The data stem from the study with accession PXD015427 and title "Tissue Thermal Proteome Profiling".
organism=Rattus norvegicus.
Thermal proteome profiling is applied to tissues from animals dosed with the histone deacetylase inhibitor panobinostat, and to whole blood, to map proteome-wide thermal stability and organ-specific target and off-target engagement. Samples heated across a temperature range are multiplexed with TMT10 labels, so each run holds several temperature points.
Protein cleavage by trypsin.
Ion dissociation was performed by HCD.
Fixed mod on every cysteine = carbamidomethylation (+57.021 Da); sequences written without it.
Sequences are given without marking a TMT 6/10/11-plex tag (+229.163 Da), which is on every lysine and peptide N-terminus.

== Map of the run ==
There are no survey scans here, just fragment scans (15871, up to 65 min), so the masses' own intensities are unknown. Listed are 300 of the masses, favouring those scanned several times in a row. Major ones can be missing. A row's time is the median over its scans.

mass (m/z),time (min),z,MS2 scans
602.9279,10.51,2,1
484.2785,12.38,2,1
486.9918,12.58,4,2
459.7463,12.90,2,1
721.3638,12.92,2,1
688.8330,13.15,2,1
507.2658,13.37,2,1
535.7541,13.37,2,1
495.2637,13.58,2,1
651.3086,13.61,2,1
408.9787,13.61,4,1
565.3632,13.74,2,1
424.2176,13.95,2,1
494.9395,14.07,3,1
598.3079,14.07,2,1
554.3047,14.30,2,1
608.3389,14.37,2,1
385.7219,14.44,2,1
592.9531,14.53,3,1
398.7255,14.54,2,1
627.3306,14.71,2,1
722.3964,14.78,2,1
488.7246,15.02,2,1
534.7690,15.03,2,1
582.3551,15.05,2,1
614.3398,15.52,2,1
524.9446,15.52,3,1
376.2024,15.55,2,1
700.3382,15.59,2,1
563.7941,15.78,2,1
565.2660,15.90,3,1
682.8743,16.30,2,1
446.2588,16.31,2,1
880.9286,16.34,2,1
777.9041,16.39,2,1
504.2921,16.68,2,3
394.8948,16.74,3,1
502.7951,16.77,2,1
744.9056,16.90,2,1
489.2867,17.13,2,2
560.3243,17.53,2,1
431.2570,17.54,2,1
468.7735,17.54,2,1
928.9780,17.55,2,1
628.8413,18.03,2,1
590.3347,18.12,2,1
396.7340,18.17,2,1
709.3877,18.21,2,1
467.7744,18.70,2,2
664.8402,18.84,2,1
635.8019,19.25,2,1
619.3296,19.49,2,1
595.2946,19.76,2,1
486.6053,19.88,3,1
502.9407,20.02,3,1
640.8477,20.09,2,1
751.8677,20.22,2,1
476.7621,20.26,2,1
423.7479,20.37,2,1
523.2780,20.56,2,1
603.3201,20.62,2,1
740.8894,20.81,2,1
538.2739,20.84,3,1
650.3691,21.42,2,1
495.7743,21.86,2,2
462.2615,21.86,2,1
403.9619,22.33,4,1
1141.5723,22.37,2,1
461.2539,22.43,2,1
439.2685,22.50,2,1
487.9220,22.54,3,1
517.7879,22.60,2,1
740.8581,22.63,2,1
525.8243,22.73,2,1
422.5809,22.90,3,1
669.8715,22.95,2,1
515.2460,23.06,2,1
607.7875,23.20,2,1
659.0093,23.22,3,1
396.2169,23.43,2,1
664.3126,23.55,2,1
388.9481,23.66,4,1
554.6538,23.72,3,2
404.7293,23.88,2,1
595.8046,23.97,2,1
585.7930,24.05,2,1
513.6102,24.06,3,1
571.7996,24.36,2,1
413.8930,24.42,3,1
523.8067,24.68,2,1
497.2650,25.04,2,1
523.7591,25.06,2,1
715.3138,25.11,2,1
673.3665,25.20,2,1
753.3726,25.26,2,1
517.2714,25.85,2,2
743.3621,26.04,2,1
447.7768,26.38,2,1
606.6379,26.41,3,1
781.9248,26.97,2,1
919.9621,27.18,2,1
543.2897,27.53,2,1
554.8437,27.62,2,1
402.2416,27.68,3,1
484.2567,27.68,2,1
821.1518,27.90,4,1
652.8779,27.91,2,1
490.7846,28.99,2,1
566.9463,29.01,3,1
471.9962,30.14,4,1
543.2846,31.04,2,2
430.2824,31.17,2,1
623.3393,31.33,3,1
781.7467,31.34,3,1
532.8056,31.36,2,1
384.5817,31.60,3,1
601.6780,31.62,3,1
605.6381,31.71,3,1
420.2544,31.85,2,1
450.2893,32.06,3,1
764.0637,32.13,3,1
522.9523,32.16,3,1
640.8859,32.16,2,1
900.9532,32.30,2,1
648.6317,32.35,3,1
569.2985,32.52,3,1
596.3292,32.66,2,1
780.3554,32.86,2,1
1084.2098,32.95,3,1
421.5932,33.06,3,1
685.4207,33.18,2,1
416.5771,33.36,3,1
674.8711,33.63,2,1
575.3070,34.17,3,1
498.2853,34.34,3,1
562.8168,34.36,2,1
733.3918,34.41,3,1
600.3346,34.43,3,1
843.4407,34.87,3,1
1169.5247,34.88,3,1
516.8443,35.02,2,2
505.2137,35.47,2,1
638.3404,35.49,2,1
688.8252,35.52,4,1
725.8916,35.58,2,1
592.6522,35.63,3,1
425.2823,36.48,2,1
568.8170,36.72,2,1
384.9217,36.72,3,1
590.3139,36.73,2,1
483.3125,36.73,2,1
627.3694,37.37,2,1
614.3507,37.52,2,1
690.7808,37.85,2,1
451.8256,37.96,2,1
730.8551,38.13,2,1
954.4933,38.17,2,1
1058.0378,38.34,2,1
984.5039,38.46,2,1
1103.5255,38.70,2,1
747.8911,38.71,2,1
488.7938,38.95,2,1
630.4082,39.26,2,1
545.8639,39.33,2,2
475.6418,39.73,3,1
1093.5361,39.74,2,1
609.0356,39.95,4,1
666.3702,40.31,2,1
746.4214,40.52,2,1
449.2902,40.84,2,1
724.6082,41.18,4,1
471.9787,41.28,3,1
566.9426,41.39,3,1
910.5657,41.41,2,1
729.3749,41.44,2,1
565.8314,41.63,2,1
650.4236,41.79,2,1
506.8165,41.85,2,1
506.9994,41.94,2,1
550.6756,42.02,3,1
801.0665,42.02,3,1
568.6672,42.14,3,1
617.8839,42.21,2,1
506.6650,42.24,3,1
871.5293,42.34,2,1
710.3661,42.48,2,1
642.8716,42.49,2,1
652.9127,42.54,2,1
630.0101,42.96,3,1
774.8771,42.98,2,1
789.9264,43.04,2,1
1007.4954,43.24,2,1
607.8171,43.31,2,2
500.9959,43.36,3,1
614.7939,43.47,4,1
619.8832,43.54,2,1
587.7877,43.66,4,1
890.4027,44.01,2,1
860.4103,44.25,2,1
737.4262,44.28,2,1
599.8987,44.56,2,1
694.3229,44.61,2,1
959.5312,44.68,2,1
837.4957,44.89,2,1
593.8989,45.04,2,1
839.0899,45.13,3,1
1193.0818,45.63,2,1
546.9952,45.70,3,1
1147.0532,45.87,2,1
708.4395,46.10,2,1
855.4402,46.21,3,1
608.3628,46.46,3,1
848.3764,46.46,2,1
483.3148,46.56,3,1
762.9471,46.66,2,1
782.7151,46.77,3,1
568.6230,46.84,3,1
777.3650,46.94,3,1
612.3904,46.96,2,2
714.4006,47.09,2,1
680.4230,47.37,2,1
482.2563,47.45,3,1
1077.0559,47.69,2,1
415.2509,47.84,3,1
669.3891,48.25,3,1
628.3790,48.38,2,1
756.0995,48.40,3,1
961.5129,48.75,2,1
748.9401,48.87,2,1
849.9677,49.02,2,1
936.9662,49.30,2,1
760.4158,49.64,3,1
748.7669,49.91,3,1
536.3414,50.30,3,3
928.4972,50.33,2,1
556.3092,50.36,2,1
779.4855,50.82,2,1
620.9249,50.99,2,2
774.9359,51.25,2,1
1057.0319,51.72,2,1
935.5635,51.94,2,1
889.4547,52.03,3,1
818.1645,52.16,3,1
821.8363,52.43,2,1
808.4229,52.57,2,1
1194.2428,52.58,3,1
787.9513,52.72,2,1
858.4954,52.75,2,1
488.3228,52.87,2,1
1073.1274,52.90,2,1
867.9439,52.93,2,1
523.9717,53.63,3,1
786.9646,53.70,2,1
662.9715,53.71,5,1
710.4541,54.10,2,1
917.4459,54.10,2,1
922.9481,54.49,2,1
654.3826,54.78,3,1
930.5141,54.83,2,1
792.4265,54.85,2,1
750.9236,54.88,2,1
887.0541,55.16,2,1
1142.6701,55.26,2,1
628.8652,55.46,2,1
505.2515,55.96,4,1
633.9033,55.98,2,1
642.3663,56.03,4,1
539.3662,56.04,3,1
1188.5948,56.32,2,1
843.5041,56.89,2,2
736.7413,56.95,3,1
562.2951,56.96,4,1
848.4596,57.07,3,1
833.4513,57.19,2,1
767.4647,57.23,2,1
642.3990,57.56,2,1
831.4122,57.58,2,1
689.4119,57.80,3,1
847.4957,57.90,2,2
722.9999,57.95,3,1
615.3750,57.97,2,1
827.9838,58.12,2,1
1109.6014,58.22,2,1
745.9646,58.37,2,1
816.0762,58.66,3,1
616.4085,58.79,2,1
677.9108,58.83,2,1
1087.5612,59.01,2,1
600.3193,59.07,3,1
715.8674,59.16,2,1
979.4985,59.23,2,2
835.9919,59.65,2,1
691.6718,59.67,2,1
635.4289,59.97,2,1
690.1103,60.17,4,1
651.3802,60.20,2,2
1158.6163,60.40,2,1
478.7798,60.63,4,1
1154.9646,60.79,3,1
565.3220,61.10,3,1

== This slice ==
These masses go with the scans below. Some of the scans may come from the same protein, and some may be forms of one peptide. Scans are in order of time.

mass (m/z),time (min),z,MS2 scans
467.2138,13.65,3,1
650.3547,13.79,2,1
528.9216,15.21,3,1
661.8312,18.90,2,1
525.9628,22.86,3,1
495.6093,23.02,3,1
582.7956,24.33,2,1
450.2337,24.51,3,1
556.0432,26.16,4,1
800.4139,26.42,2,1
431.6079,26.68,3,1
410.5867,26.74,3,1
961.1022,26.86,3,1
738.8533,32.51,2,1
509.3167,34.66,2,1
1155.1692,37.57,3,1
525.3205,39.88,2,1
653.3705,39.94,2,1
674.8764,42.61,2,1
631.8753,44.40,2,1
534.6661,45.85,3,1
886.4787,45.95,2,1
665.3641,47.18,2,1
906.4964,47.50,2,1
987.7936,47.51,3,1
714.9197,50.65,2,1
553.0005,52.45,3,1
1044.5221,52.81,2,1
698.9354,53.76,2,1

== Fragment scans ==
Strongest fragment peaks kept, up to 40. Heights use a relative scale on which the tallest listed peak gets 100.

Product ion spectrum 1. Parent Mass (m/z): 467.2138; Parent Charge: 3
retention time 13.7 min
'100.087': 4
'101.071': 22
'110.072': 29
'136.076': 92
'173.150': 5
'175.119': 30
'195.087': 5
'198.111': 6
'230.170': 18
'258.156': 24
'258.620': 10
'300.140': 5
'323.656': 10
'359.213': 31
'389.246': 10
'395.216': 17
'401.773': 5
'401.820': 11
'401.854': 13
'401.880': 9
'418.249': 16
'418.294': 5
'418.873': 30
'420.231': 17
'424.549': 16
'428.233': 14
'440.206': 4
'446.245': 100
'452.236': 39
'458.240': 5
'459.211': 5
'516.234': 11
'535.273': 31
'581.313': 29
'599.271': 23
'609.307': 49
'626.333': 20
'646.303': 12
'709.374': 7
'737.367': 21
Ion assignments:
* 175.119 = y1 +R
* 459.211 = y3 +HM[Oxidation]
* 516.234 = y4 +G
* 258.620 = y4++
* 359.213 = b1 +E
* 446.245 = b2 +S
* 609.307 = b3 +Y
* 737.367 = b4 +Q
* 258.156 = y2-CH4SO
* 395.216 = y3-CH4SO
* 452.236 = y4-CH4SO
* 599.271 = y5-CH4SO
* 428.233 = b2-H2O
* 418.249 = a2
* 581.313 = a3
* 709.374 = a4
* 195.087 = int(GH)
* 101.071 = immonium Q
* 110.072 = immonium H
* 136.076 = immonium Y
* 230.170 = cleaved tag
First choice: ESYQM[Oxidation]GHM[Oxidation]R
Match probability: 0.99
From: Disintegrin and metalloproteinase domain-containing protein 10 (Adam10, Q10743)

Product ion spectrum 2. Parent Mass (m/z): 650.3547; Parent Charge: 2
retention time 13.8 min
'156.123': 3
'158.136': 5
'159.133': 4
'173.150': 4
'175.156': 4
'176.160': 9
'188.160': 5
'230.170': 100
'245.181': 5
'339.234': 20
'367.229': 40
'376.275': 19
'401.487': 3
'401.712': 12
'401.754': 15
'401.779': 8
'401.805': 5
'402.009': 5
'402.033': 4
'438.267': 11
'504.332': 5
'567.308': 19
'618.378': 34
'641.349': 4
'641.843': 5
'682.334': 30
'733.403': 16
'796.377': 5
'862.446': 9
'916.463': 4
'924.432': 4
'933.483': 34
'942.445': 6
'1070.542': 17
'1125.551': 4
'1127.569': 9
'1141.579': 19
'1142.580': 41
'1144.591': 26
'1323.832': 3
Ion assignments:
* 376.275 = y1 +K
* 504.332 = y2 +Q
* 618.378 = y3 +N
* 733.403 = y4 +D
* 862.446 = y5 +E
* 933.483 = y6 +A
* 367.229 = b1 +H
* 438.267 = b2 +A
* 567.308 = b3 +E
* 682.334 = b4 +D
* 796.377 = b5 +N
* 924.432 = b6 +Q
* 916.463 = y6-NH3
* 339.234 = a1
* 641.349 = precursor-H2O++
* 641.843 = precursor-NH3++
* 230.170 = cleaved tag
First choice: HAEDNQK
Match probability: 0.99
From: Nucleolar protein 8 (Nol8, A0A1W2Q629)

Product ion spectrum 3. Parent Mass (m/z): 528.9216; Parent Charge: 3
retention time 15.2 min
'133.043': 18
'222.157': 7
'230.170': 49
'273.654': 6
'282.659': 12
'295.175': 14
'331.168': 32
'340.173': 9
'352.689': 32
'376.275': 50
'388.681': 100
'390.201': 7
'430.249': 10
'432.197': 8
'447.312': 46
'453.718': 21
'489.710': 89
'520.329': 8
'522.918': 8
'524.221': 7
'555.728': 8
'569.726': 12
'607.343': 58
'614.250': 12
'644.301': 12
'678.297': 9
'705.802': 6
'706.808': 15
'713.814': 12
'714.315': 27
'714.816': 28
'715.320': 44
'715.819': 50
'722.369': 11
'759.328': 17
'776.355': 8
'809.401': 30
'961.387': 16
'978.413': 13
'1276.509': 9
Ion assignments:
* 376.275 = y1 +K
* 447.312 = y2 +A
* 607.343 = y3 +C
* 722.369 = y4 +D
* 809.401 = y5 +S
* 390.201 = b1 +C
* 273.654 = b2++ +R
* 331.168 = b3++ +D
* 776.355 = b4 +D
* 388.681 = b4++
* 432.197 = b5++ +S
* 978.413 = b6 +D
* 489.710 = b6++
* 569.726 = b7++ +C
* 644.301 = b3-NH3
* 759.328 = b4-NH3
* 961.387 = b6-NH3
* 522.918 = precursor-H2O+++
* 133.043 = immonium C(cam)
* 230.170 = cleaved tag
First choice: CRDDSDCAK
Match probability: 0.99
From: Disintegrin and metalloproteinase domain-containing protein 10 (Adam10, Q10743)

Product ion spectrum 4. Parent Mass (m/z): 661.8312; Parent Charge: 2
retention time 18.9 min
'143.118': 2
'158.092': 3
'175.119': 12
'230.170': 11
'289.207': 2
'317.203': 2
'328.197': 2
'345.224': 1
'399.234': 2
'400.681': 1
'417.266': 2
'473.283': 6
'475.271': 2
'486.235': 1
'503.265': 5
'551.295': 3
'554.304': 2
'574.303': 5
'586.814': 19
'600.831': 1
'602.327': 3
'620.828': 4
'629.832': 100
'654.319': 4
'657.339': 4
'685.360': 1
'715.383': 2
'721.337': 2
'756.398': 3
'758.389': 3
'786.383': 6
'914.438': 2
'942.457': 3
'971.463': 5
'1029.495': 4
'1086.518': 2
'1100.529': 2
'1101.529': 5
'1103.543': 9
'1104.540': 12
Ion assignments:
* 175.119 = y1 +R
* 345.224 = y3 +GL
* 473.283 = y4 +Q
* 602.327 = y5 +E
* 317.203 = b1 +S
* 503.265 = b3 +GE
* 574.303 = b4 +A
* 721.337 = b5 +M[Oxidation]
* 158.092 = y1-NH3
* 328.197 = y3-NH3
* 685.360 = y6-CH4SO
* 756.398 = y7-CH4SO
* 942.457 = y9-CH4SO
* 657.339 = b5-CH4SO
* 786.383 = b6-CH4SO
* 914.438 = b7-CH4SO
* 971.463 = b8-CH4SO
* 289.207 = a1
* 475.271 = a3
* 629.832 = precursor-CH4SO++
* 230.170 = cleaved tag
First choice: SGEAM[Oxidation]EQGLR
Match probability: 0.99
From: Uracil phosphoribosyltransferase homolog (Uprt, A0A8I6G3Q5)

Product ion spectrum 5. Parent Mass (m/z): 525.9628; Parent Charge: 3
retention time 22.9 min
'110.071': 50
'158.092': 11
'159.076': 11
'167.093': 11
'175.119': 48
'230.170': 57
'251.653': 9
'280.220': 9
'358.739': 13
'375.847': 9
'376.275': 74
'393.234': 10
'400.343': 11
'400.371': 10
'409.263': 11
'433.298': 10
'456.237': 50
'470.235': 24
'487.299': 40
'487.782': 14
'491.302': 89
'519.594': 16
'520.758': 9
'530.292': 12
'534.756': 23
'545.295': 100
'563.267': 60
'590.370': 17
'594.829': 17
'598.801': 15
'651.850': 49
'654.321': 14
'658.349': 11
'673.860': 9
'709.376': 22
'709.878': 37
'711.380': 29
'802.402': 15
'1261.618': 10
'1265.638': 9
Ion assignments:
* 175.119 = y1 +R
* 487.299 = y4 +VNV
* 358.739 = b2++ +KE
* 487.782 = b4++ +EE
* 545.295 = b5++ +D
* 594.829 = b6++ +V
* 651.850 = b7++ +N
* 158.092 = y1-NH3
* 230.170 = cleaved tag
First choice: KEEEDVNVR
Match probability: 0.99
From: Rho guanine nucleotide exchange factor 12 (Arhgef12, Q5BMA6)

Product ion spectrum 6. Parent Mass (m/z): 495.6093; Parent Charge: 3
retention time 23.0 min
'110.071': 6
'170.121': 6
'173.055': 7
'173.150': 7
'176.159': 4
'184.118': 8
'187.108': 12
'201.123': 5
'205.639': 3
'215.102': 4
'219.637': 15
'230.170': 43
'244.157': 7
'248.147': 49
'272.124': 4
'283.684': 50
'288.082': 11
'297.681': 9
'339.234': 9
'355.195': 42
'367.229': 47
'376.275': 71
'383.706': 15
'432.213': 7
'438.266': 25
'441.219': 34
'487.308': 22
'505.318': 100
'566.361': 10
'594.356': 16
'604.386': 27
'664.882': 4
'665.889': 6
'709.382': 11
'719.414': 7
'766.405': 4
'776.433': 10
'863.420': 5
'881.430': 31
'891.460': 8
Ion assignments:
* 376.275 = y1 +K
* 505.318 = y2 +E
* 604.386 = y3 +V
* 719.414 = y4 +D
* 776.433 = y5 +G
* 891.460 = y6 +D
* 367.229 = b1 +H
* 184.118 = b1++
* 438.266 = b2 +A
* 219.637 = b2++
* 248.147 = b3++ +G
* 594.356 = b4 +V
* 297.681 = b4++
* 709.382 = b5 +D
* 355.195 = b5++
* 766.405 = b6 +G
* 383.706 = b6++
* 881.430 = b7 +D
* 441.219 = b7++
* 487.308 = y2-H2O
* 244.157 = y2-H2O++
* 863.420 = b7-H2O
* 432.213 = b7-H2O++
* 339.234 = a1
* 566.361 = a4
* 173.055 = int(DG)
* 187.108 = int(VD-CO)
* 215.102 = int(VD)
* 272.124 = int(GVD)
* 288.082 = int(DGD)
* 110.071 = immonium H
* 230.170 = cleaved tag
First choice: HAGVDGDVEK
Match probability: 0.99
From: RB binding protein 6, ubiquitin ligase (Rbbp6, A0ABK0LEQ4)

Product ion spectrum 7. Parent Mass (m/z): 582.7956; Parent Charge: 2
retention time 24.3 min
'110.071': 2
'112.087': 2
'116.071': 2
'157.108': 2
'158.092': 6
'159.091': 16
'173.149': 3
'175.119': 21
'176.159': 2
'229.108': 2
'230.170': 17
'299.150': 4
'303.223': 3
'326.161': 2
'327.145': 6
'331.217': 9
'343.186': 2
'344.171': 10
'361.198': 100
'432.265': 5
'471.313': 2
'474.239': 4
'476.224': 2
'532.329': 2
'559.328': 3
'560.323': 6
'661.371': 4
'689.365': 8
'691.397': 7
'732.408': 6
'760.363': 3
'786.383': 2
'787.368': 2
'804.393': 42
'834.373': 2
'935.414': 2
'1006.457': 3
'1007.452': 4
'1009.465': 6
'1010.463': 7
Ion assignments:
* 175.119 = y1 +R
* 361.198 = y2 +W
* 476.224 = y3 +D
* 834.373 = y6 +TQE
* 331.217 = b1 +T
* 432.265 = b2 +T
* 560.323 = b3 +Q
* 689.365 = b4 +E
* 804.393 = b5 +D
* 157.108 = y1-H2O
* 158.092 = y1-NH3
* 343.186 = y2-H2O
* 344.171 = y2-NH3
* 786.383 = b5-H2O
* 787.368 = b5-NH3
* 303.223 = a1
* 532.329 = a3
* 661.371 = a4
* 112.087 = immonium R-NH3
* 159.091 = immonium W
* 230.170 = cleaved tag
First choice: TTQEDWR
Match probability: 0.99
From: Rho guanine nucleotide exchange factor 12 (Arhgef12, Q5BMA6)

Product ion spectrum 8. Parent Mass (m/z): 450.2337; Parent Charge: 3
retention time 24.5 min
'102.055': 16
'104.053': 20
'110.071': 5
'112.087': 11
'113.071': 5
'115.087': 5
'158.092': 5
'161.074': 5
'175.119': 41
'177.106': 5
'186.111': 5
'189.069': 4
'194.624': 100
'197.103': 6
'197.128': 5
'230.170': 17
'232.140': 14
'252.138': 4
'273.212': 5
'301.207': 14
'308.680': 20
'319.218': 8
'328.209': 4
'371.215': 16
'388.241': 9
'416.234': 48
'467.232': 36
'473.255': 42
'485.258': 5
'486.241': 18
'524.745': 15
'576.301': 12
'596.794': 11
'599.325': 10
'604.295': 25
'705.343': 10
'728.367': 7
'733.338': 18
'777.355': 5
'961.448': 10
Ion assignments:
* 175.119 = y1 +R
* 388.241 = y3 +GR
* 194.624 = y3++
* 252.138 = y4++ +D
* 308.680 = y5++ +L
* 467.232 = y8++ +GME
* 524.745 = y9++ +N[Deamidated]
* 301.207 = b1 +A
* 416.234 = b2 +N[Deamidated]
* 473.255 = b3 +G
* 604.295 = b4 +M
* 733.338 = b5 +E
* 961.448 = b7 +LD
* 158.092 = y1-NH3
* 371.215 = y3-NH3
* 186.111 = y3-NH3++
* 485.258 = y4-H2O
* 486.241 = y4-NH3
* 599.325 = y5-NH3
* 728.367 = y6-NH3
* 273.212 = a1
* 576.301 = a4
* 705.343 = a5
* 161.074 = int(GM-CO)
* 189.069 = int(GM)
* 102.055 = immonium E
* 104.053 = immonium M
* 112.087 = immonium R-NH3
* 230.170 = cleaved tag
First choice: AN[Deamidated]GMELDGRR
Match probability: 0.99
From: Transformer-2 protein homolog beta (Tra2b, P62997)

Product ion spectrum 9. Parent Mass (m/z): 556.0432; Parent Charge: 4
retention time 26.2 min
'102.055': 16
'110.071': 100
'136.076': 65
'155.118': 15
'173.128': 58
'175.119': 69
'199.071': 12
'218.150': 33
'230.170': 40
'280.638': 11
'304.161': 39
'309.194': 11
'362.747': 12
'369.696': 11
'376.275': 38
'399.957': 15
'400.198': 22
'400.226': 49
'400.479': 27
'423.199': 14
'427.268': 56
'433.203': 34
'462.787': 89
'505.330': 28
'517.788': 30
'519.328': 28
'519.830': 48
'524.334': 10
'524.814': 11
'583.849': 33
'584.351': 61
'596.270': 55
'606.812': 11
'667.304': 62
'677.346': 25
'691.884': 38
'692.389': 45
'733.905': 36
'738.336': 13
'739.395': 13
Ion assignments:
* 175.119 = y1 +R
* 304.161 = y2 +E
* 433.203 = y3 +E
* 596.270 = y4 +Y
* 667.304 = y5 +A
* 738.336 = y6 +A
* 362.747 = b2++ +KH
* 427.268 = b3++ +E
* 462.787 = b4++ +A
* 519.328 = b5++ +I
* 583.849 = b6++ +E
* 691.884 = b8++ +TD
* 102.055 = immonium E
* 110.071 = immonium H
* 136.076 = immonium Y
* 230.170 = cleaved tag
* 692.389 = b8++ 13C
First choice: KHEAIETDTAAYEER
Match probability: 0.99
From: Spectrin beta chain (LOC314251, A6HCB4)

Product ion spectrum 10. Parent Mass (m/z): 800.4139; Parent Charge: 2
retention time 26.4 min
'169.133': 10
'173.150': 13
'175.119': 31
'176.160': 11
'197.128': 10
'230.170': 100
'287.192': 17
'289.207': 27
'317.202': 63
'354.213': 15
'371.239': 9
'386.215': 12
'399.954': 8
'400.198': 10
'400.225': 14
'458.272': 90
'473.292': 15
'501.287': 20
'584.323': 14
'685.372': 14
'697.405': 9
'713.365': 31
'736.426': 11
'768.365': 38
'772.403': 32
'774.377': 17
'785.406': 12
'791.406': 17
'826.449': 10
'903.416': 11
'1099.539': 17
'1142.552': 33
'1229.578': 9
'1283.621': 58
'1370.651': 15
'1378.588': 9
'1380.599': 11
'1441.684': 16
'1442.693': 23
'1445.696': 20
Ion assignments:
* 175.119 = y1 +R
* 371.239 = y3 +PV
* 458.272 = y4 +S
* 774.377 = y7 +NSD
* 903.416 = y8 +E
* 1099.539 = y10 +PV
* 1283.621 = y12 +PS
* 317.202 = b1 +S
* 501.287 = b3 +PS
* 697.405 = b5 +PV
* 826.449 = b6 +E
* 1142.552 = b9 +NSD
* 1229.578 = b10 +S
* 354.213 = y3-NH3
* 289.207 = a1
* 473.292 = a3
* 791.406 = precursor-H2O++
* 169.133 = int(PV-CO)
* 197.128 = int(PV)
* 230.170 = cleaved tag
First choice: SPSPVENSDSPVR
Match probability: 0.99
From: Supervillin (Svil, A0A8I6GFU3)

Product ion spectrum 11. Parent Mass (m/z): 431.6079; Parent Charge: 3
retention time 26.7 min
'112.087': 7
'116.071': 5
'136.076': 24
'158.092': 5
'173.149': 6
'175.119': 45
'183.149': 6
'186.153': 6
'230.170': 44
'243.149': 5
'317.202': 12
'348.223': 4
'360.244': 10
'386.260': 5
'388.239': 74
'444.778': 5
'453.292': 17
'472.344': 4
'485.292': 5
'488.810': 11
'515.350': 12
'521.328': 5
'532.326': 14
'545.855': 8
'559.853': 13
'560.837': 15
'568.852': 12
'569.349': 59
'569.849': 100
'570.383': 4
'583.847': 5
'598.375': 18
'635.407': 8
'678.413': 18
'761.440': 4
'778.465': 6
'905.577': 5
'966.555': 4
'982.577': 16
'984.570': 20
Ion assignments:
* 175.119 = y1 +R
* 348.223 = y3++ +YK
* 905.577 = y5 +PI
* 453.292 = y5++
* 488.810 = y6++ +A
* 317.202 = b1 +S
* 388.239 = b2 +A
* 485.292 = b3 +P
* 598.375 = b4 +I
* 761.440 = b5 +Y
* 559.853 = b6++ +K
* 158.092 = y1-NH3
* 515.350 = y2-NH3
* 678.413 = y3-NH3
* 444.778 = y5-NH3++
* 360.244 = a2
* 570.383 = a4
* 521.328 = int(YK)
* 112.087 = immonium R-NH3
* 136.076 = immonium Y
* 230.170 = cleaved tag
First choice: SAPIYKR
Match probability: 0.99
From: DIS3 homolog, exosome endoribonuclease and 3'-5' exoribonuclease (Dis3, F7EPZ4)

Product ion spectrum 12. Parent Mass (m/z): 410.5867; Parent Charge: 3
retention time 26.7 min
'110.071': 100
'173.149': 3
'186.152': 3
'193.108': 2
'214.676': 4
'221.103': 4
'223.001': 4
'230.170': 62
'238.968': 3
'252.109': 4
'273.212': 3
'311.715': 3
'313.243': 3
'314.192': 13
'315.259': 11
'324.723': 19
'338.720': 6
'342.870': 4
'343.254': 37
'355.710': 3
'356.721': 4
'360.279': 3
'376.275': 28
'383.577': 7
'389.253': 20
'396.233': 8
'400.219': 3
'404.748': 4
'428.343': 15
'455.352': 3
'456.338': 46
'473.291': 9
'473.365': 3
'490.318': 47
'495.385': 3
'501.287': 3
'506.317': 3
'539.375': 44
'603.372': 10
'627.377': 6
Ion assignments: no assignments
First choice: no reliable match

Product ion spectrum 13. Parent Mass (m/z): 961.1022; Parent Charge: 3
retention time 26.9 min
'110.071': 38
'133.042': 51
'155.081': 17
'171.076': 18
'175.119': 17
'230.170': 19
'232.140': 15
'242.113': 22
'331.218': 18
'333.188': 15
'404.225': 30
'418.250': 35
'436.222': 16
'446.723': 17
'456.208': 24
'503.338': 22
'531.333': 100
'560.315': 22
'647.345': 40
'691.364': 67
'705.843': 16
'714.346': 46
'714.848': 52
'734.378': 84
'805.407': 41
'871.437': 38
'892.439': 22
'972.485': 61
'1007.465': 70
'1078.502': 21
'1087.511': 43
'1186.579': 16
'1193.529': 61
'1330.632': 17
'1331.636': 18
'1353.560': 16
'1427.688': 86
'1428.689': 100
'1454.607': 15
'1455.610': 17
Ion assignments:
* 175.119 = y1 +R
* 232.140 = y2 +G
* 333.188 = y3 +T
* 404.225 = y4 +A
* 560.315 = y6 +GV
* 647.345 = y7 +S
* 734.378 = y8 +S
* 871.437 = y9 +H
* 436.222 = y9++
* 972.485 = y10 +T
* 1087.511 = y11 +D
* 1186.579 = y12 +V
* 1330.632 = y14 +GS
* 1427.688 = y15 +P
* 714.346 = y15++
* 331.218 = b1 +T
* 418.250 = b2 +S
* 531.333 = b3 +I
* 691.364 = b4 +C
* 805.407 = b5 +N
* 892.439 = b6 +S
* 1007.465 = b7 +D
* 1078.502 = b8 +A
* 1193.529 = b9 +D
* 1353.560 = b10 +C
* 1454.607 = b11 +T
* 503.338 = a3
* 155.081 = int(PG)
* 242.113 = int(PGS)
* 456.208 = int(PGSVD)
* 110.071 = immonium H
* 133.042 = immonium C(cam)
* 230.170 = cleaved tag
* 714.848 = y15++ 13C
* 1331.636 = y14 13C
* 1428.689 = y15 13C
* 1455.610 = b11 13C
First choice: TSICNSDADCTPGSVDTHSSGVATGR
Match probability: 0.99
From: P2X purinoceptor 4 (P2rx4, P51577)

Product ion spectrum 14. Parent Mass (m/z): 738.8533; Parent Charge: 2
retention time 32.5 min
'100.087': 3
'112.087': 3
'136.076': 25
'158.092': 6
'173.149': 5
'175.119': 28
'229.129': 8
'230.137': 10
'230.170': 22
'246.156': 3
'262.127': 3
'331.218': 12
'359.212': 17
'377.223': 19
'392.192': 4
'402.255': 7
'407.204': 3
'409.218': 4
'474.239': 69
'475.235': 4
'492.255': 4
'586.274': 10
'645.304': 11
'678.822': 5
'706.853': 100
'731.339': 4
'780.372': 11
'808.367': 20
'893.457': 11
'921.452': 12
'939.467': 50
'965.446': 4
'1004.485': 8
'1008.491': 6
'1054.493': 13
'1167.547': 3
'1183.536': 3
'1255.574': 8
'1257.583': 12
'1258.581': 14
Ion assignments:
* 175.119 = y1 +R
* 246.156 = y2 +A
* 409.218 = y3 +Y
* 359.212 = b1 +E
* 474.239 = b2 +N[Deamidated]
* 645.304 = b4 +GN
* 808.367 = b5 +Y
* 921.452 = b6 +I
* 158.092 = y1-NH3
* 229.129 = y2-NH3
* 392.192 = y3-NH3
* 492.255 = y4-CH4SO
* 939.467 = y8-CH4SO
* 1054.493 = y9-CH4SO
* 1004.485 = b7-CH4SO
* 1167.547 = b8-CH4SO
* 331.218 = a1
* 780.372 = a5
* 893.457 = a6
* 706.853 = precursor-CH4SO++
* 112.087 = immonium R-NH3
* 136.076 = immonium Y
* 230.170 = cleaved tag
First choice: EN[Deamidated]GNYIM[Oxidation]YAR
Match probability: 0.99
From: Disintegrin and metalloproteinase domain-containing protein 10 (Adam10, Q10743)

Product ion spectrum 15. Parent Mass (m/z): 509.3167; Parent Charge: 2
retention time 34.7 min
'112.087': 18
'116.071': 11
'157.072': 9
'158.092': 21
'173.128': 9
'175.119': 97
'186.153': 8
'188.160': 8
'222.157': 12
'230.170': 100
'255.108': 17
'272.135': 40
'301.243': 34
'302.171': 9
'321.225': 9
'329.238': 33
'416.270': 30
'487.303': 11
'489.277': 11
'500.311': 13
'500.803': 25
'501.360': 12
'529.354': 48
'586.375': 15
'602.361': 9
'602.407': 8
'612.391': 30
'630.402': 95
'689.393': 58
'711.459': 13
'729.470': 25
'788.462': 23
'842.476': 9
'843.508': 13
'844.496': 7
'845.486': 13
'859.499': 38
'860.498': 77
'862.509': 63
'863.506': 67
Ion assignments:
* 175.119 = y1 +R
* 489.277 = y4 +TVN
* 602.361 = y5 +L
* 689.393 = y6 +S
* 329.238 = b1 +V
* 416.270 = b2 +S
* 529.354 = b3 +L
* 630.402 = b4 +T
* 729.470 = b5 +V
* 843.508 = b6 +N
* 158.092 = y1-NH3
* 272.135 = y2-NH3
* 612.391 = b4-H2O
* 711.459 = b5-H2O
* 301.243 = a1
* 501.360 = a3
* 602.407 = a4
* 500.311 = precursor-H2O++
* 500.803 = precursor-NH3++
* 302.171 = int(SLT)
* 112.087 = immonium R-NH3
* 230.170 = cleaved tag
First choice: VSLTVNR
Match probability: 0.99
From: Immunoglobulin superfamily member 6 (Igsf6, Q9Z0K5)

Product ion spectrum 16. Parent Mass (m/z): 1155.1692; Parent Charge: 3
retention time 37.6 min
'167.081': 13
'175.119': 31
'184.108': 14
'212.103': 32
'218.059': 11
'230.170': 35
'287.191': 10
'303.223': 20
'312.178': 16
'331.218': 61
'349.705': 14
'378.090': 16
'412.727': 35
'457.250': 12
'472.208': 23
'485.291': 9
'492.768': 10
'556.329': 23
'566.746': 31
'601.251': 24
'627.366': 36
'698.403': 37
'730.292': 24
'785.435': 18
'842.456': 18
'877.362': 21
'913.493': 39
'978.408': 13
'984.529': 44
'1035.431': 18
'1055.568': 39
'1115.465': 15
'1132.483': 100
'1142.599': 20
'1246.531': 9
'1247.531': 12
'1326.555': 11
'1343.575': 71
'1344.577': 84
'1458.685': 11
Ion assignments:
* 175.119 = y1 +R
* 312.178 = y2 +H
* 472.208 = y3 +C
* 601.251 = y4 +E
* 730.292 = y5 +E
* 877.362 = y6 +F
* 978.408 = y7 +T
* 1035.431 = y8 +G
* 1132.483 = y9 +P
* 566.746 = y9++
* 1246.531 = y10 +N
* 1343.575 = y11 +P
* 331.218 = b1 +T
* 485.291 = b3 +PG
* 556.329 = b4 +A
* 627.366 = b5 +A
* 698.403 = b6 +A
* 785.435 = b7 +S
* 842.456 = b8 +G
* 913.493 = b9 +A
* 984.529 = b10 +A
* 1055.568 = b11 +A
* 1142.599 = b12 +S
* 1115.465 = y9-NH3
* 1326.555 = y11-NH3
* 303.223 = a1
* 184.108 = int(PN-CO)
* 212.103 = int(PN)
* 218.059 = int(CG)
* 378.090 = int(CGC)
* 230.170 = cleaved tag
* 1247.531 = y10 13C
* 1344.577 = y11 13C
First choice: TPGAAASGAAASSNDGN[Deamidated]CGCLPNPGTFEECHR
Match probability: 0.50
Alternative assignments: TPGAAASGAAASSN[Deamidated]DGNCGCLPNPGTFEECHR (prob. 0.25); TPGAAASGAAASSNDGNCGCLPNPGTFEECHR as its M+1 isotope (prob. 0.10); TPGAAASGAAASSNDGNCGCLPN[Deamidated]PGTFEECHR (prob. 0.05)
From: Mitochondrial import receptor subunit TOM40 homolog (Tomm40, Q75Q40)

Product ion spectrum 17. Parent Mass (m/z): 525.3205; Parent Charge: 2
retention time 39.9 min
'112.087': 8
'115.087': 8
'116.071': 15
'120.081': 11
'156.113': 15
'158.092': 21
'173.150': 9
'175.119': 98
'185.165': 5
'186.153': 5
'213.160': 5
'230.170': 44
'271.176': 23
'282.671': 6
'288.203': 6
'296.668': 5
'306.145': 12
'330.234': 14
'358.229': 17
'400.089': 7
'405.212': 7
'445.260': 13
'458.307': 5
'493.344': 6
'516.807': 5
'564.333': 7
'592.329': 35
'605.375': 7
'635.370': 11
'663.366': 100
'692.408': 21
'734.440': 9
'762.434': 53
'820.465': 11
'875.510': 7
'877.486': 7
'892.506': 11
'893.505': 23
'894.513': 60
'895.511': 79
Ion assignments:
* 175.119 = y1 +R
* 288.203 = y2 +L
* 458.307 = y4 +AV
* 605.375 = y5 +F
* 692.408 = y6 +S
* 358.229 = b1 +Q
* 445.260 = b2 +S
* 592.329 = b3 +F
* 663.366 = b4 +A
* 762.434 = b5 +V
* 875.510 = b6 +L
* 158.092 = y1-NH3
* 271.176 = y2-NH3
* 330.234 = a1
* 564.333 = a3
* 635.370 = a4
* 734.440 = a5
* 516.807 = precursor-NH3++
* 185.165 = int(VL-CO)
* 213.160 = int(VL)
* 306.145 = int(SFA)
* 405.212 = int(SFAV)
* 112.087 = immonium R-NH3
* 120.081 = immonium F
* 230.170 = cleaved tag
First choice: QSFAVLR
Match probability: 0.99
From: Protein phosphatase Slingshot homolog 3 (Ssh3, Q5XIS1)

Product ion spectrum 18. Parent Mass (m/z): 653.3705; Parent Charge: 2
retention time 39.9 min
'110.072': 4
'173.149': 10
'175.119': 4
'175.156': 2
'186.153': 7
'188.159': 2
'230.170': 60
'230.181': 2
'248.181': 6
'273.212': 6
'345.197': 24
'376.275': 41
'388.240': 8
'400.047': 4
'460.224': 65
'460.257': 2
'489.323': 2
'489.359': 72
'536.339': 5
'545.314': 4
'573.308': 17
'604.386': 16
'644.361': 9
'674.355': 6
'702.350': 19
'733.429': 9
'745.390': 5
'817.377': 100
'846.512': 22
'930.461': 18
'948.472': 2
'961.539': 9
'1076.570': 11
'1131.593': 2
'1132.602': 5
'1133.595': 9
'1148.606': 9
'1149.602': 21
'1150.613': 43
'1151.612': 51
Ion assignments:
* 376.275 = y1 +K
* 489.359 = y2 +I
* 604.386 = y3 +D
* 733.429 = y4 +E
* 846.512 = y5 +L
* 961.539 = y6 +D
* 345.197 = b1 +D
* 460.224 = b2 +D
* 573.308 = b3 +L
* 702.350 = b4 +E
* 817.377 = b5 +D
* 930.461 = b6 +I
* 545.314 = a3
* 674.355 = a4
* 644.361 = precursor-H2O++
* 230.170 = cleaved tag
First choice: DDLEDIK
Match probability: 0.99
From: Nuclear pore complex protein Nup54 (Nup54, P70582)

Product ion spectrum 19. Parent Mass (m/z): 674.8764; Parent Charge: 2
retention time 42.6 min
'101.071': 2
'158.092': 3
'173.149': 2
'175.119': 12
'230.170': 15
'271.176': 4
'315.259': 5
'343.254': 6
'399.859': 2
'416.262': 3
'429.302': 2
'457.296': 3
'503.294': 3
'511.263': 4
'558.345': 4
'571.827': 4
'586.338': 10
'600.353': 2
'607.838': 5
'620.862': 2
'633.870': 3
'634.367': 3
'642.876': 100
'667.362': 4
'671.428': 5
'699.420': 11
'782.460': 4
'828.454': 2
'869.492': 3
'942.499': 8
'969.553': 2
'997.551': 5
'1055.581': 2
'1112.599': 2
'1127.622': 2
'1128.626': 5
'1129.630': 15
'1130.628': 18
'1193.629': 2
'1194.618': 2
Ion assignments:
* 175.119 = y1 +R
* 416.262 = y3 +QI
* 503.294 = y4 +S
* 343.254 = b1 +L
* 457.296 = b2 +N
* 586.338 = b3 +E
* 699.420 = b4 +L
* 158.092 = y1-NH3
* 271.176 = y2-NH3
* 942.499 = y8-CH4SO
* 782.460 = b5-CH4SO
* 828.454 = b5-H2O
* 869.492 = b6-CH4SO
* 997.551 = b7-CH4SO
* 315.259 = a1
* 429.302 = a2
* 558.345 = a3
* 671.428 = a4
* 642.876 = precursor-CH4SO++
* 101.071 = immonium Q
* 230.170 = cleaved tag
First choice: LNELM[Oxidation]SQIR
Match probability: 0.99
From: Nuclear pore complex protein Nup54 (Nup54, P70582)

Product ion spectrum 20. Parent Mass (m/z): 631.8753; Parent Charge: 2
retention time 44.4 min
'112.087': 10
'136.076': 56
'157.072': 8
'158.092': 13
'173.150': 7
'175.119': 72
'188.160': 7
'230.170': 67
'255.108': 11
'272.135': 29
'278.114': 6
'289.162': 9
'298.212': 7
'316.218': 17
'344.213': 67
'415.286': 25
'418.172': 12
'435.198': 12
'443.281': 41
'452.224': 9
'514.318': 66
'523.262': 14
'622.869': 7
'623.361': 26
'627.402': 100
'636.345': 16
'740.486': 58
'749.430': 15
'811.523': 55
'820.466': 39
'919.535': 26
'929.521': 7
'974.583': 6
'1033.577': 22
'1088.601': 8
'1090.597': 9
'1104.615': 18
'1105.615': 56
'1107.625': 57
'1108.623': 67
Ion assignments:
* 175.119 = y1 +R
* 289.162 = y2 +N
* 452.224 = y3 +Y
* 523.262 = y4 +A
* 636.345 = y5 +L
* 749.430 = y6 +L
* 820.466 = y7 +A
* 919.535 = y8 +V
* 344.213 = b1 +N
* 443.281 = b2 +V
* 514.318 = b3 +A
* 627.402 = b4 +L
* 740.486 = b5 +L
* 811.523 = b6 +A
* 974.583 = b7 +Y
* 158.092 = y1-NH3
* 272.135 = y2-NH3
* 435.198 = y3-NH3
* 316.218 = a1
* 415.286 = a2
* 622.869 = precursor-H2O++
* 623.361 = precursor-NH3++
* 278.114 = int(YN)
* 298.212 = int(ALL)
* 112.087 = immonium R-NH3
* 136.076 = immonium Y
* 230.170 = cleaved tag
First choice: NVALLAYNR
Match probability: 0.99
From: Pcyox1l protein (Pcyox1l, B5DEI0)

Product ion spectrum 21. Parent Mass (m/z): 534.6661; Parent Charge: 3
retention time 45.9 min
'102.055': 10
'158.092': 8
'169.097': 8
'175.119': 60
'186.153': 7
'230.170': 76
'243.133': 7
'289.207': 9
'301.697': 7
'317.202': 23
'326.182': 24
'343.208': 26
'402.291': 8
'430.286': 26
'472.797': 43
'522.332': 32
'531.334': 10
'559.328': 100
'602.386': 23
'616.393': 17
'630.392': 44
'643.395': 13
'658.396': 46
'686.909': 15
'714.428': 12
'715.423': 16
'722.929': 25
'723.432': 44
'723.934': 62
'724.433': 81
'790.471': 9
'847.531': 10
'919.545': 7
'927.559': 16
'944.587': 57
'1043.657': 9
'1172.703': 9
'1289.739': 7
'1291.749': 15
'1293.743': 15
Ion assignments:
* 175.119 = y1 +R
* 343.208 = y3 +PA
* 847.531 = y5 +FK
* 944.587 = y6 +P
* 472.797 = y6++
* 1043.657 = y7 +V
* 522.332 = y7++
* 1172.703 = y8 +E
* 643.395 = y9++ +I
* 317.202 = b1 +S
* 430.286 = b2 +I
* 559.328 = b3 +E
* 658.396 = b4 +V
* 630.392 = b7++ +PFK
* 158.092 = y1-NH3
* 326.182 = y3-NH3
* 927.559 = y6-NH3
* 289.207 = a1
* 402.291 = a2
* 531.334 = a3
* 169.097 = int(PA)
* 243.133 = int(IE)
* 602.386 = int(PFK)
* 102.055 = immonium E
* 230.170 = cleaved tag
First choice: SIEVPFKPAR
Match probability: 0.99
From: Cytoplasmic aconitate hydratase (Aco1, Q63270)

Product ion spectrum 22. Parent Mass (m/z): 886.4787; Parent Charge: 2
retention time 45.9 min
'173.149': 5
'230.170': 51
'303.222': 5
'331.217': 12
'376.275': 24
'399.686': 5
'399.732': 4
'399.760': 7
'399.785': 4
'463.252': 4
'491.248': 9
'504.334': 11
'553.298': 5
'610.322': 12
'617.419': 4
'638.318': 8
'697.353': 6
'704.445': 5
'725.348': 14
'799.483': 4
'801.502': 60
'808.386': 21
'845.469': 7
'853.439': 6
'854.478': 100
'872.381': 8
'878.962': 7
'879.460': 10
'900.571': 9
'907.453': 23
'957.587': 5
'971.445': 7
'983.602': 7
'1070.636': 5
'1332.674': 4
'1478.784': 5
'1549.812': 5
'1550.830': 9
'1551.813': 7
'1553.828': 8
Ion assignments:
* 376.275 = y1 +K
* 504.334 = y2 +Q
* 617.419 = y3 +L
* 704.445 = y4 +S
* 801.502 = y5 +P
* 900.571 = y6 +V
* 331.217 = b1 +T
* 491.248 = b2 +C
* 638.318 = b3 +F
* 725.348 = b4 +S
* 872.381 = b5 +M[Oxidation]
* 971.445 = b6 +V
* 983.602 = y7-CH4SO
* 1070.636 = y8-CH4SO
* 808.386 = b5-CH4SO
* 907.453 = b6-CH4SO
* 1332.674 = b10-CH4SO
* 303.222 = a1
* 463.252 = a2
* 610.322 = a3
* 697.353 = a4
* 854.478 = precursor-CH4SO++
* 230.170 = cleaved tag
First choice: TCFSM[Oxidation]VPSLQK
Match probability: 0.99
From: Isochorismatase domain containing 2A (Isoc2a, A0A8I6GL72)

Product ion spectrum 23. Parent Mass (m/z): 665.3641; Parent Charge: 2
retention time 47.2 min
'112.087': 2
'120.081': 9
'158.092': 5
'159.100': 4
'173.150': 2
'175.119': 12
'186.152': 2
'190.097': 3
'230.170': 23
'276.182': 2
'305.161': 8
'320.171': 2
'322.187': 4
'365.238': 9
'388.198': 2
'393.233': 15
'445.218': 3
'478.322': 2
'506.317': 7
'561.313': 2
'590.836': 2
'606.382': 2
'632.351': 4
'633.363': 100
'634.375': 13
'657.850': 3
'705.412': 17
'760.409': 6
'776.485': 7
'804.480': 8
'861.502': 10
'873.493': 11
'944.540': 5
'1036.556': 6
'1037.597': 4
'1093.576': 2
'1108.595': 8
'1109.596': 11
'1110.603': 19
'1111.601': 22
Ion assignments:
* 175.119 = y1 +R
* 322.187 = y2 +F
* 393.233 = b1 +Y
* 506.317 = b2 +L
* 634.375 = b3 +Q
* 705.412 = b4 +A
* 804.480 = b5 +V
* 861.502 = b6 +G
* 158.092 = y1-NH3
* 305.161 = y2-NH3
* 561.313 = y5-CH4SO
* 632.351 = y6-CH4SO
* 760.409 = y7-CH4SO
* 873.493 = y8-CH4SO
* 944.540 = b7-CH4SO
* 365.238 = a1
* 478.322 = a2
* 606.382 = a3
* 776.485 = a5
* 633.363 = precursor-CH4SO++
* 112.087 = immonium R-NH3
* 120.081 = immonium F
* 230.170 = cleaved tag
First choice: YLQAVGM[Oxidation]FR
Match probability: 0.99
From: Cytoplasmic aconitate hydratase (Aco1, Q63270)

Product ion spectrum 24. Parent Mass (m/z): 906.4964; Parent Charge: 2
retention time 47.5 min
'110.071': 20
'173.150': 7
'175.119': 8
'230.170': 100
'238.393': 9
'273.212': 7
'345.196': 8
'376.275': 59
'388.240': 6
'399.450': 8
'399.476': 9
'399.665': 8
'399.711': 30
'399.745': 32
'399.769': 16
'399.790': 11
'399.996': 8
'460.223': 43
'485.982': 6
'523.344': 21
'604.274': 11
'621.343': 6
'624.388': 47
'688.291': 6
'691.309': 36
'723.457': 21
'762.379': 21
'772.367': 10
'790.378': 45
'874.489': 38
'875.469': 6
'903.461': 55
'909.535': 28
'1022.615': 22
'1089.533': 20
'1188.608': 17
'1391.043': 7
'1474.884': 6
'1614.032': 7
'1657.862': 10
Ion assignments:
* 376.275 = y1 +K
* 523.344 = y2 +F
* 624.388 = y3 +T
* 723.457 = y4 +V
* 909.535 = y5 +W
* 1022.615 = y6 +I
* 345.196 = b1 +D
* 460.223 = b2 +D
* 604.274 = b4 +GS
* 691.309 = b5 +S
* 790.378 = b6 +V
* 903.461 = b7 +I
* 1089.533 = b8 +W
* 1188.608 = b9 +V
* 772.367 = b6-H2O
* 762.379 = a6
* 875.469 = a7
* 230.170 = cleaved tag
First choice: DDGSSVIWVTFK
Match probability: 0.90
From: Coactosin-like protein (Cotl1, B0BNA5)

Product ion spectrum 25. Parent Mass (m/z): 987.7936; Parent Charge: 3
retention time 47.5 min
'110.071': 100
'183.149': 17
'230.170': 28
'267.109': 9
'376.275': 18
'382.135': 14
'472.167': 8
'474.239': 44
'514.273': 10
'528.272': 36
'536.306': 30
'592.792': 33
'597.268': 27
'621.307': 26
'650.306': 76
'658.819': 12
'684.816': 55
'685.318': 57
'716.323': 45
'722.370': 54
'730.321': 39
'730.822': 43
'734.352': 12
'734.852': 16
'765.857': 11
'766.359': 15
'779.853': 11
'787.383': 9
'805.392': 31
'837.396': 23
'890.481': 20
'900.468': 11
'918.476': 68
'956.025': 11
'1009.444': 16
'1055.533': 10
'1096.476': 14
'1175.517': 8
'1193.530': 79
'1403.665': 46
Ion assignments:
* 376.275 = y1 +K
* 536.306 = y2 +C
* 722.370 = y4 +GE
* 837.396 = y5 +D
* 1009.444 = y7 +GD
* 1096.476 = y8 +S
* 1193.530 = y9 +P
* 597.268 = y9++
* 1403.665 = y11 +PL
* 474.239 = b2 +ED
* 621.307 = b3 +F
* 805.392 = b5 +PS
* 918.476 = b6 +L
* 1055.533 = b7 +H
* 528.272 = b7++
* 592.792 = b8++ +E
* 650.306 = b9++ +D
* 730.321 = b10++ +C
* 779.853 = b11++ +V
* 1175.517 = y9-H2O
* 787.383 = b5-H2O
* 900.468 = b6-H2O
* 890.481 = a6
* 267.109 = int(HE)
* 382.135 = int(HED)
* 472.167 = int(PSGDD)
* 110.071 = immonium H
* 230.170 = cleaved tag
* 730.822 = b10++ 13C
First choice: EDFPSLHEDCVPLPSGDDGECK
Match probability: 0.99
From: Kininogen-1 (Kng1, P08934)

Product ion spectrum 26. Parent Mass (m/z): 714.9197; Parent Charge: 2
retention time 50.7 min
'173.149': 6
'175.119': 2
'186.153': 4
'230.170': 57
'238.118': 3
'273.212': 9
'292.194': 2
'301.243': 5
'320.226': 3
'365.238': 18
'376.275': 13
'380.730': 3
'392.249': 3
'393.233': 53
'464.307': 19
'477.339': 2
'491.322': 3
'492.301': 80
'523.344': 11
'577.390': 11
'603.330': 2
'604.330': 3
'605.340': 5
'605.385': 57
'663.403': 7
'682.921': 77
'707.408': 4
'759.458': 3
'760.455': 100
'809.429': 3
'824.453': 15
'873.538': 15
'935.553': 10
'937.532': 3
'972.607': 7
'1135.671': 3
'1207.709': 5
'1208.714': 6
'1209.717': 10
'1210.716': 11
Ion assignments:
* 376.275 = y1 +K
* 523.344 = y2 +F
* 824.453 = y5 +PGM[Oxidation]
* 937.532 = y6 +I
* 393.233 = b1 +Y
* 492.301 = b2 +V
* 605.385 = b3 +I
* 759.458 = b5 +PG
* 663.403 = y4-CH4SO
* 760.455 = y5-CH4SO
* 873.538 = y6-CH4SO
* 972.607 = y7-CH4SO
* 365.238 = a1
* 464.307 = a2
* 577.390 = a3
* 682.921 = precursor-CH4SO++
* 230.170 = cleaved tag
First choice: YVIPGM[Oxidation]FK
Match probability: 0.99
From: Cytoplasmic aconitate hydratase (Aco1, Q63270)

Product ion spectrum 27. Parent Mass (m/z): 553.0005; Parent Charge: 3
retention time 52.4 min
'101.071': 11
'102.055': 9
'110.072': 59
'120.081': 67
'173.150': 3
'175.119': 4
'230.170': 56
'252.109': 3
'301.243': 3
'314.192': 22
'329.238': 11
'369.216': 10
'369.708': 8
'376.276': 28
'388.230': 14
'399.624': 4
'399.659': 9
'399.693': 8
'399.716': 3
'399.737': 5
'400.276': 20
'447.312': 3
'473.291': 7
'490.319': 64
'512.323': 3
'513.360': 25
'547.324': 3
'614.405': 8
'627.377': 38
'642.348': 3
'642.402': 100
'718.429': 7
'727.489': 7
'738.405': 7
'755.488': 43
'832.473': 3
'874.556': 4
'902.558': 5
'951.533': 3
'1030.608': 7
Ion assignments:
* 376.276 = y1 +K
* 490.319 = y2 +N
* 627.377 = y3 +H
* 314.192 = y3++
* 329.238 = b1 +V
* 400.276 = b2 +A
* 513.360 = b3 +L
* 642.402 = b4 +E
* 755.488 = b5 +I
* 902.558 = b6 +F
* 1030.608 = b7 +Q
* 473.291 = y2-NH3
* 738.405 = y4-NH3
* 369.708 = y4-NH3++
* 301.243 = a1
* 614.405 = a4
* 727.489 = a5
* 874.556 = a6
* 547.324 = precursor-NH3+++
* 252.109 = int(HN)
* 101.071 = immonium Q
* 102.055 = immonium E
* 110.072 = immonium H
* 120.081 = immonium F
* 230.170 = cleaved tag
First choice: VALEIFQHNK
Match probability: 0.99
From: Mitochondrial ribosomal protein L39 (Mrpl39, A0A8I6A9P7)

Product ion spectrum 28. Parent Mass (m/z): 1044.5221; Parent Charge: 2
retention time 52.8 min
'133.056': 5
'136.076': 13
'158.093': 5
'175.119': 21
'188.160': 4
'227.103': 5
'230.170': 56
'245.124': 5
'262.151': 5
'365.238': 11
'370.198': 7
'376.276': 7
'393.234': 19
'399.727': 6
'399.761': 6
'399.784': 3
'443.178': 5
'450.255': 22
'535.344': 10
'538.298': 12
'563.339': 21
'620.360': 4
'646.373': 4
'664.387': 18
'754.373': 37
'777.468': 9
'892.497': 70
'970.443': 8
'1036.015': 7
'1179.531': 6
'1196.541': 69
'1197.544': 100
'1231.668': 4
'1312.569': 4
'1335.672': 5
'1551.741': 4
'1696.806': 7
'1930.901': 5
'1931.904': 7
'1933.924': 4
Ion assignments:
* 175.119 = y1 +R
* 262.151 = y2 +S
* 538.298 = y4 +YL
* 754.373 = y6 +SE
* 970.443 = y8 +TD
* 1196.541 = y10 +PE
* 393.234 = b1 +Y
* 450.255 = b2 +G
* 563.339 = b3 +L
* 664.387 = b4 +T
* 777.468 = b5 +L
* 892.497 = b6 +D
* 158.093 = y1-NH3
* 245.124 = y2-NH3
* 646.373 = b4-H2O
* 365.238 = a1
* 535.344 = a3
* 1036.015 = precursor-NH3++
* 227.103 = int(PE)
* 443.178 = int(DPET)
* 136.076 = immonium Y
* 230.170 = cleaved tag
* 1197.544 = y10 13C
First choice: YGLTLDPETDSEYLSR
Match probability: 0.99
From: Supervillin (Svil, A0A8I6GFU3)

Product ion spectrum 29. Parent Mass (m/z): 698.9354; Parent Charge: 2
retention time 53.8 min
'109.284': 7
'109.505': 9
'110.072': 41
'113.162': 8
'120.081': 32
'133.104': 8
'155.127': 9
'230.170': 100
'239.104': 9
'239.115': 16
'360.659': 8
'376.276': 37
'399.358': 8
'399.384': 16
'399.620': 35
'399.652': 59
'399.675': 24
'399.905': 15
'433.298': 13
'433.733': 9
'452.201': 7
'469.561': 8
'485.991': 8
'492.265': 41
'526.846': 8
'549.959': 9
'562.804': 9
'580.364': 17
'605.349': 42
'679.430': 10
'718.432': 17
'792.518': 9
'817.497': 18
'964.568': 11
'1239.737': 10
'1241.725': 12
Ion assignments:
* 376.276 = y1 +K
* 433.298 = y2 +G
* 580.364 = y3 +F
* 679.430 = y4 +V
* 792.518 = y5 +I
* 492.265 = b2 +FD
* 605.349 = b3 +I
* 718.432 = b4 +I
* 817.497 = b5 +V
* 964.568 = b6 +F
* 120.081 = immonium F
* 230.170 = cleaved tag
First choice: FDIIVFGK
Match probability: 0.99
From: P2X purinoceptor 4 (P2rx4, P51577)

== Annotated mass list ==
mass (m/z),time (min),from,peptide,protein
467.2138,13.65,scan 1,ESYQM[Oxidation]GHM[Oxidation]R,Adam10
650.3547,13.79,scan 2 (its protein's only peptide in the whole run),HAEDNQK,Nol8 (rests on one peptide)
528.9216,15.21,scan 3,CRDDSDCAK,Adam10
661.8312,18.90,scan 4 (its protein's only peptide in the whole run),SGEAM[Oxidation]EQGLR,Uprt (rests on one peptide)
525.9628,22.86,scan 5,KEEEDVNVR,Arhgef12
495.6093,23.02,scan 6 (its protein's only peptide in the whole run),HAGVDGDVEK,Rbbp6 (rests on one peptide)
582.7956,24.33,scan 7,TTQEDWR,Arhgef12
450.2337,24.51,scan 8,AN[Deamidated]GMELDGRR,Tra2b
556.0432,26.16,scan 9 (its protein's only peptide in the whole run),KHEAIETDTAAYEER,Spectrin beta chain (A6HCB4) (rests on one peptide)
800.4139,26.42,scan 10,SPSPVENSDSPVR,Svil
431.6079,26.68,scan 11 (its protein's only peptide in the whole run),SAPIYKR,Dis3 (rests on one peptide)
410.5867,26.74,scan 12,unassigned,-
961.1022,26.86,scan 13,TSICNSDADCTPGSVDTHSSGVATGR,P2rx4
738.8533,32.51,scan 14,EN[Deamidated]GNYIM[Oxidation]YAR,Adam10
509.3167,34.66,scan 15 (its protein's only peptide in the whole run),VSLTVNR,Igsf6 (rests on one peptide)
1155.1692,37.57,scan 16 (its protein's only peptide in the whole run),TPGAAASGAAASSNDGN[Deamidated]CGCLPNPGTFEECHR (uncertain),Tomm40 (rests on one peptide)
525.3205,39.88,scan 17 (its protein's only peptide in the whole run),QSFAVLR,Ssh3 (rests on one peptide)
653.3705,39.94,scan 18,DDLEDIK,Nup54
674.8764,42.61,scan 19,LNELM[Oxidation]SQIR,Nup54
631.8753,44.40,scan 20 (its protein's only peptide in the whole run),NVALLAYNR,Pcyox1l (rests on one peptide)
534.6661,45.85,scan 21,SIEVPFKPAR,Aco1
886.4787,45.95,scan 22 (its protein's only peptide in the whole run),TCFSM[Oxidation]VPSLQK,Isoc2a (rests on one peptide)
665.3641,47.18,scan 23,YLQAVGM[Oxidation]FR,Aco1
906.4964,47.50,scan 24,DDGSSVIWVTFK,Cotl1
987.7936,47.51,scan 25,EDFPSLHEDCVPLPSGDDGECK,Kng1
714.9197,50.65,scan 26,YVIPGM[Oxidation]FK,Aco1
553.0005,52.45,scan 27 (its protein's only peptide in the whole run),VALEIFQHNK,Mrpl39 (rests on one peptide)
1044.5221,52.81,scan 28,YGLTLDPETDSEYLSR,Svil
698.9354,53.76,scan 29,FDIIVFGK,P2rx4

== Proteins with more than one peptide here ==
- Scans 1, 3 and 14: 3 peptides of Disintegrin and metalloproteinase domain-containing protein 10 (Adam10, Q10743). These scans cover residues 412-421, 525-533 and 740-748 of its 749 residues.
- Scans 5 and 7: 2 peptides of Rho guanine nucleotide exchange factor 12 (Arhgef12, Q5BMA6). These scans cover residues 1275-1281 and 1405-1413 of its 1546 residues.
- Scans 10 and 28: 2 peptides of Supervillin (Svil, A0A8I6GFU3). These scans cover residues 201-216 and 950-962 of its 2252 residues.
- Scans 13 and 29: 2 peptides of P2X purinoceptor 4 (P2rx4, P51577). These scans cover residues 123-148 and 319-326 of its 388 residues.
- Scans 18 and 19: 2 peptides of Nuclear pore complex protein Nup54 (Nup54, P70582). These scans cover residues 434-442 and 486-492 of its 510 residues.
- Scans 21, 23 and 26: 3 peptides of Cytoplasmic aconitate hydratase (Aco1, Q63270). These scans cover residues 73-82, 336-344 and 603-610 of its 889 residues.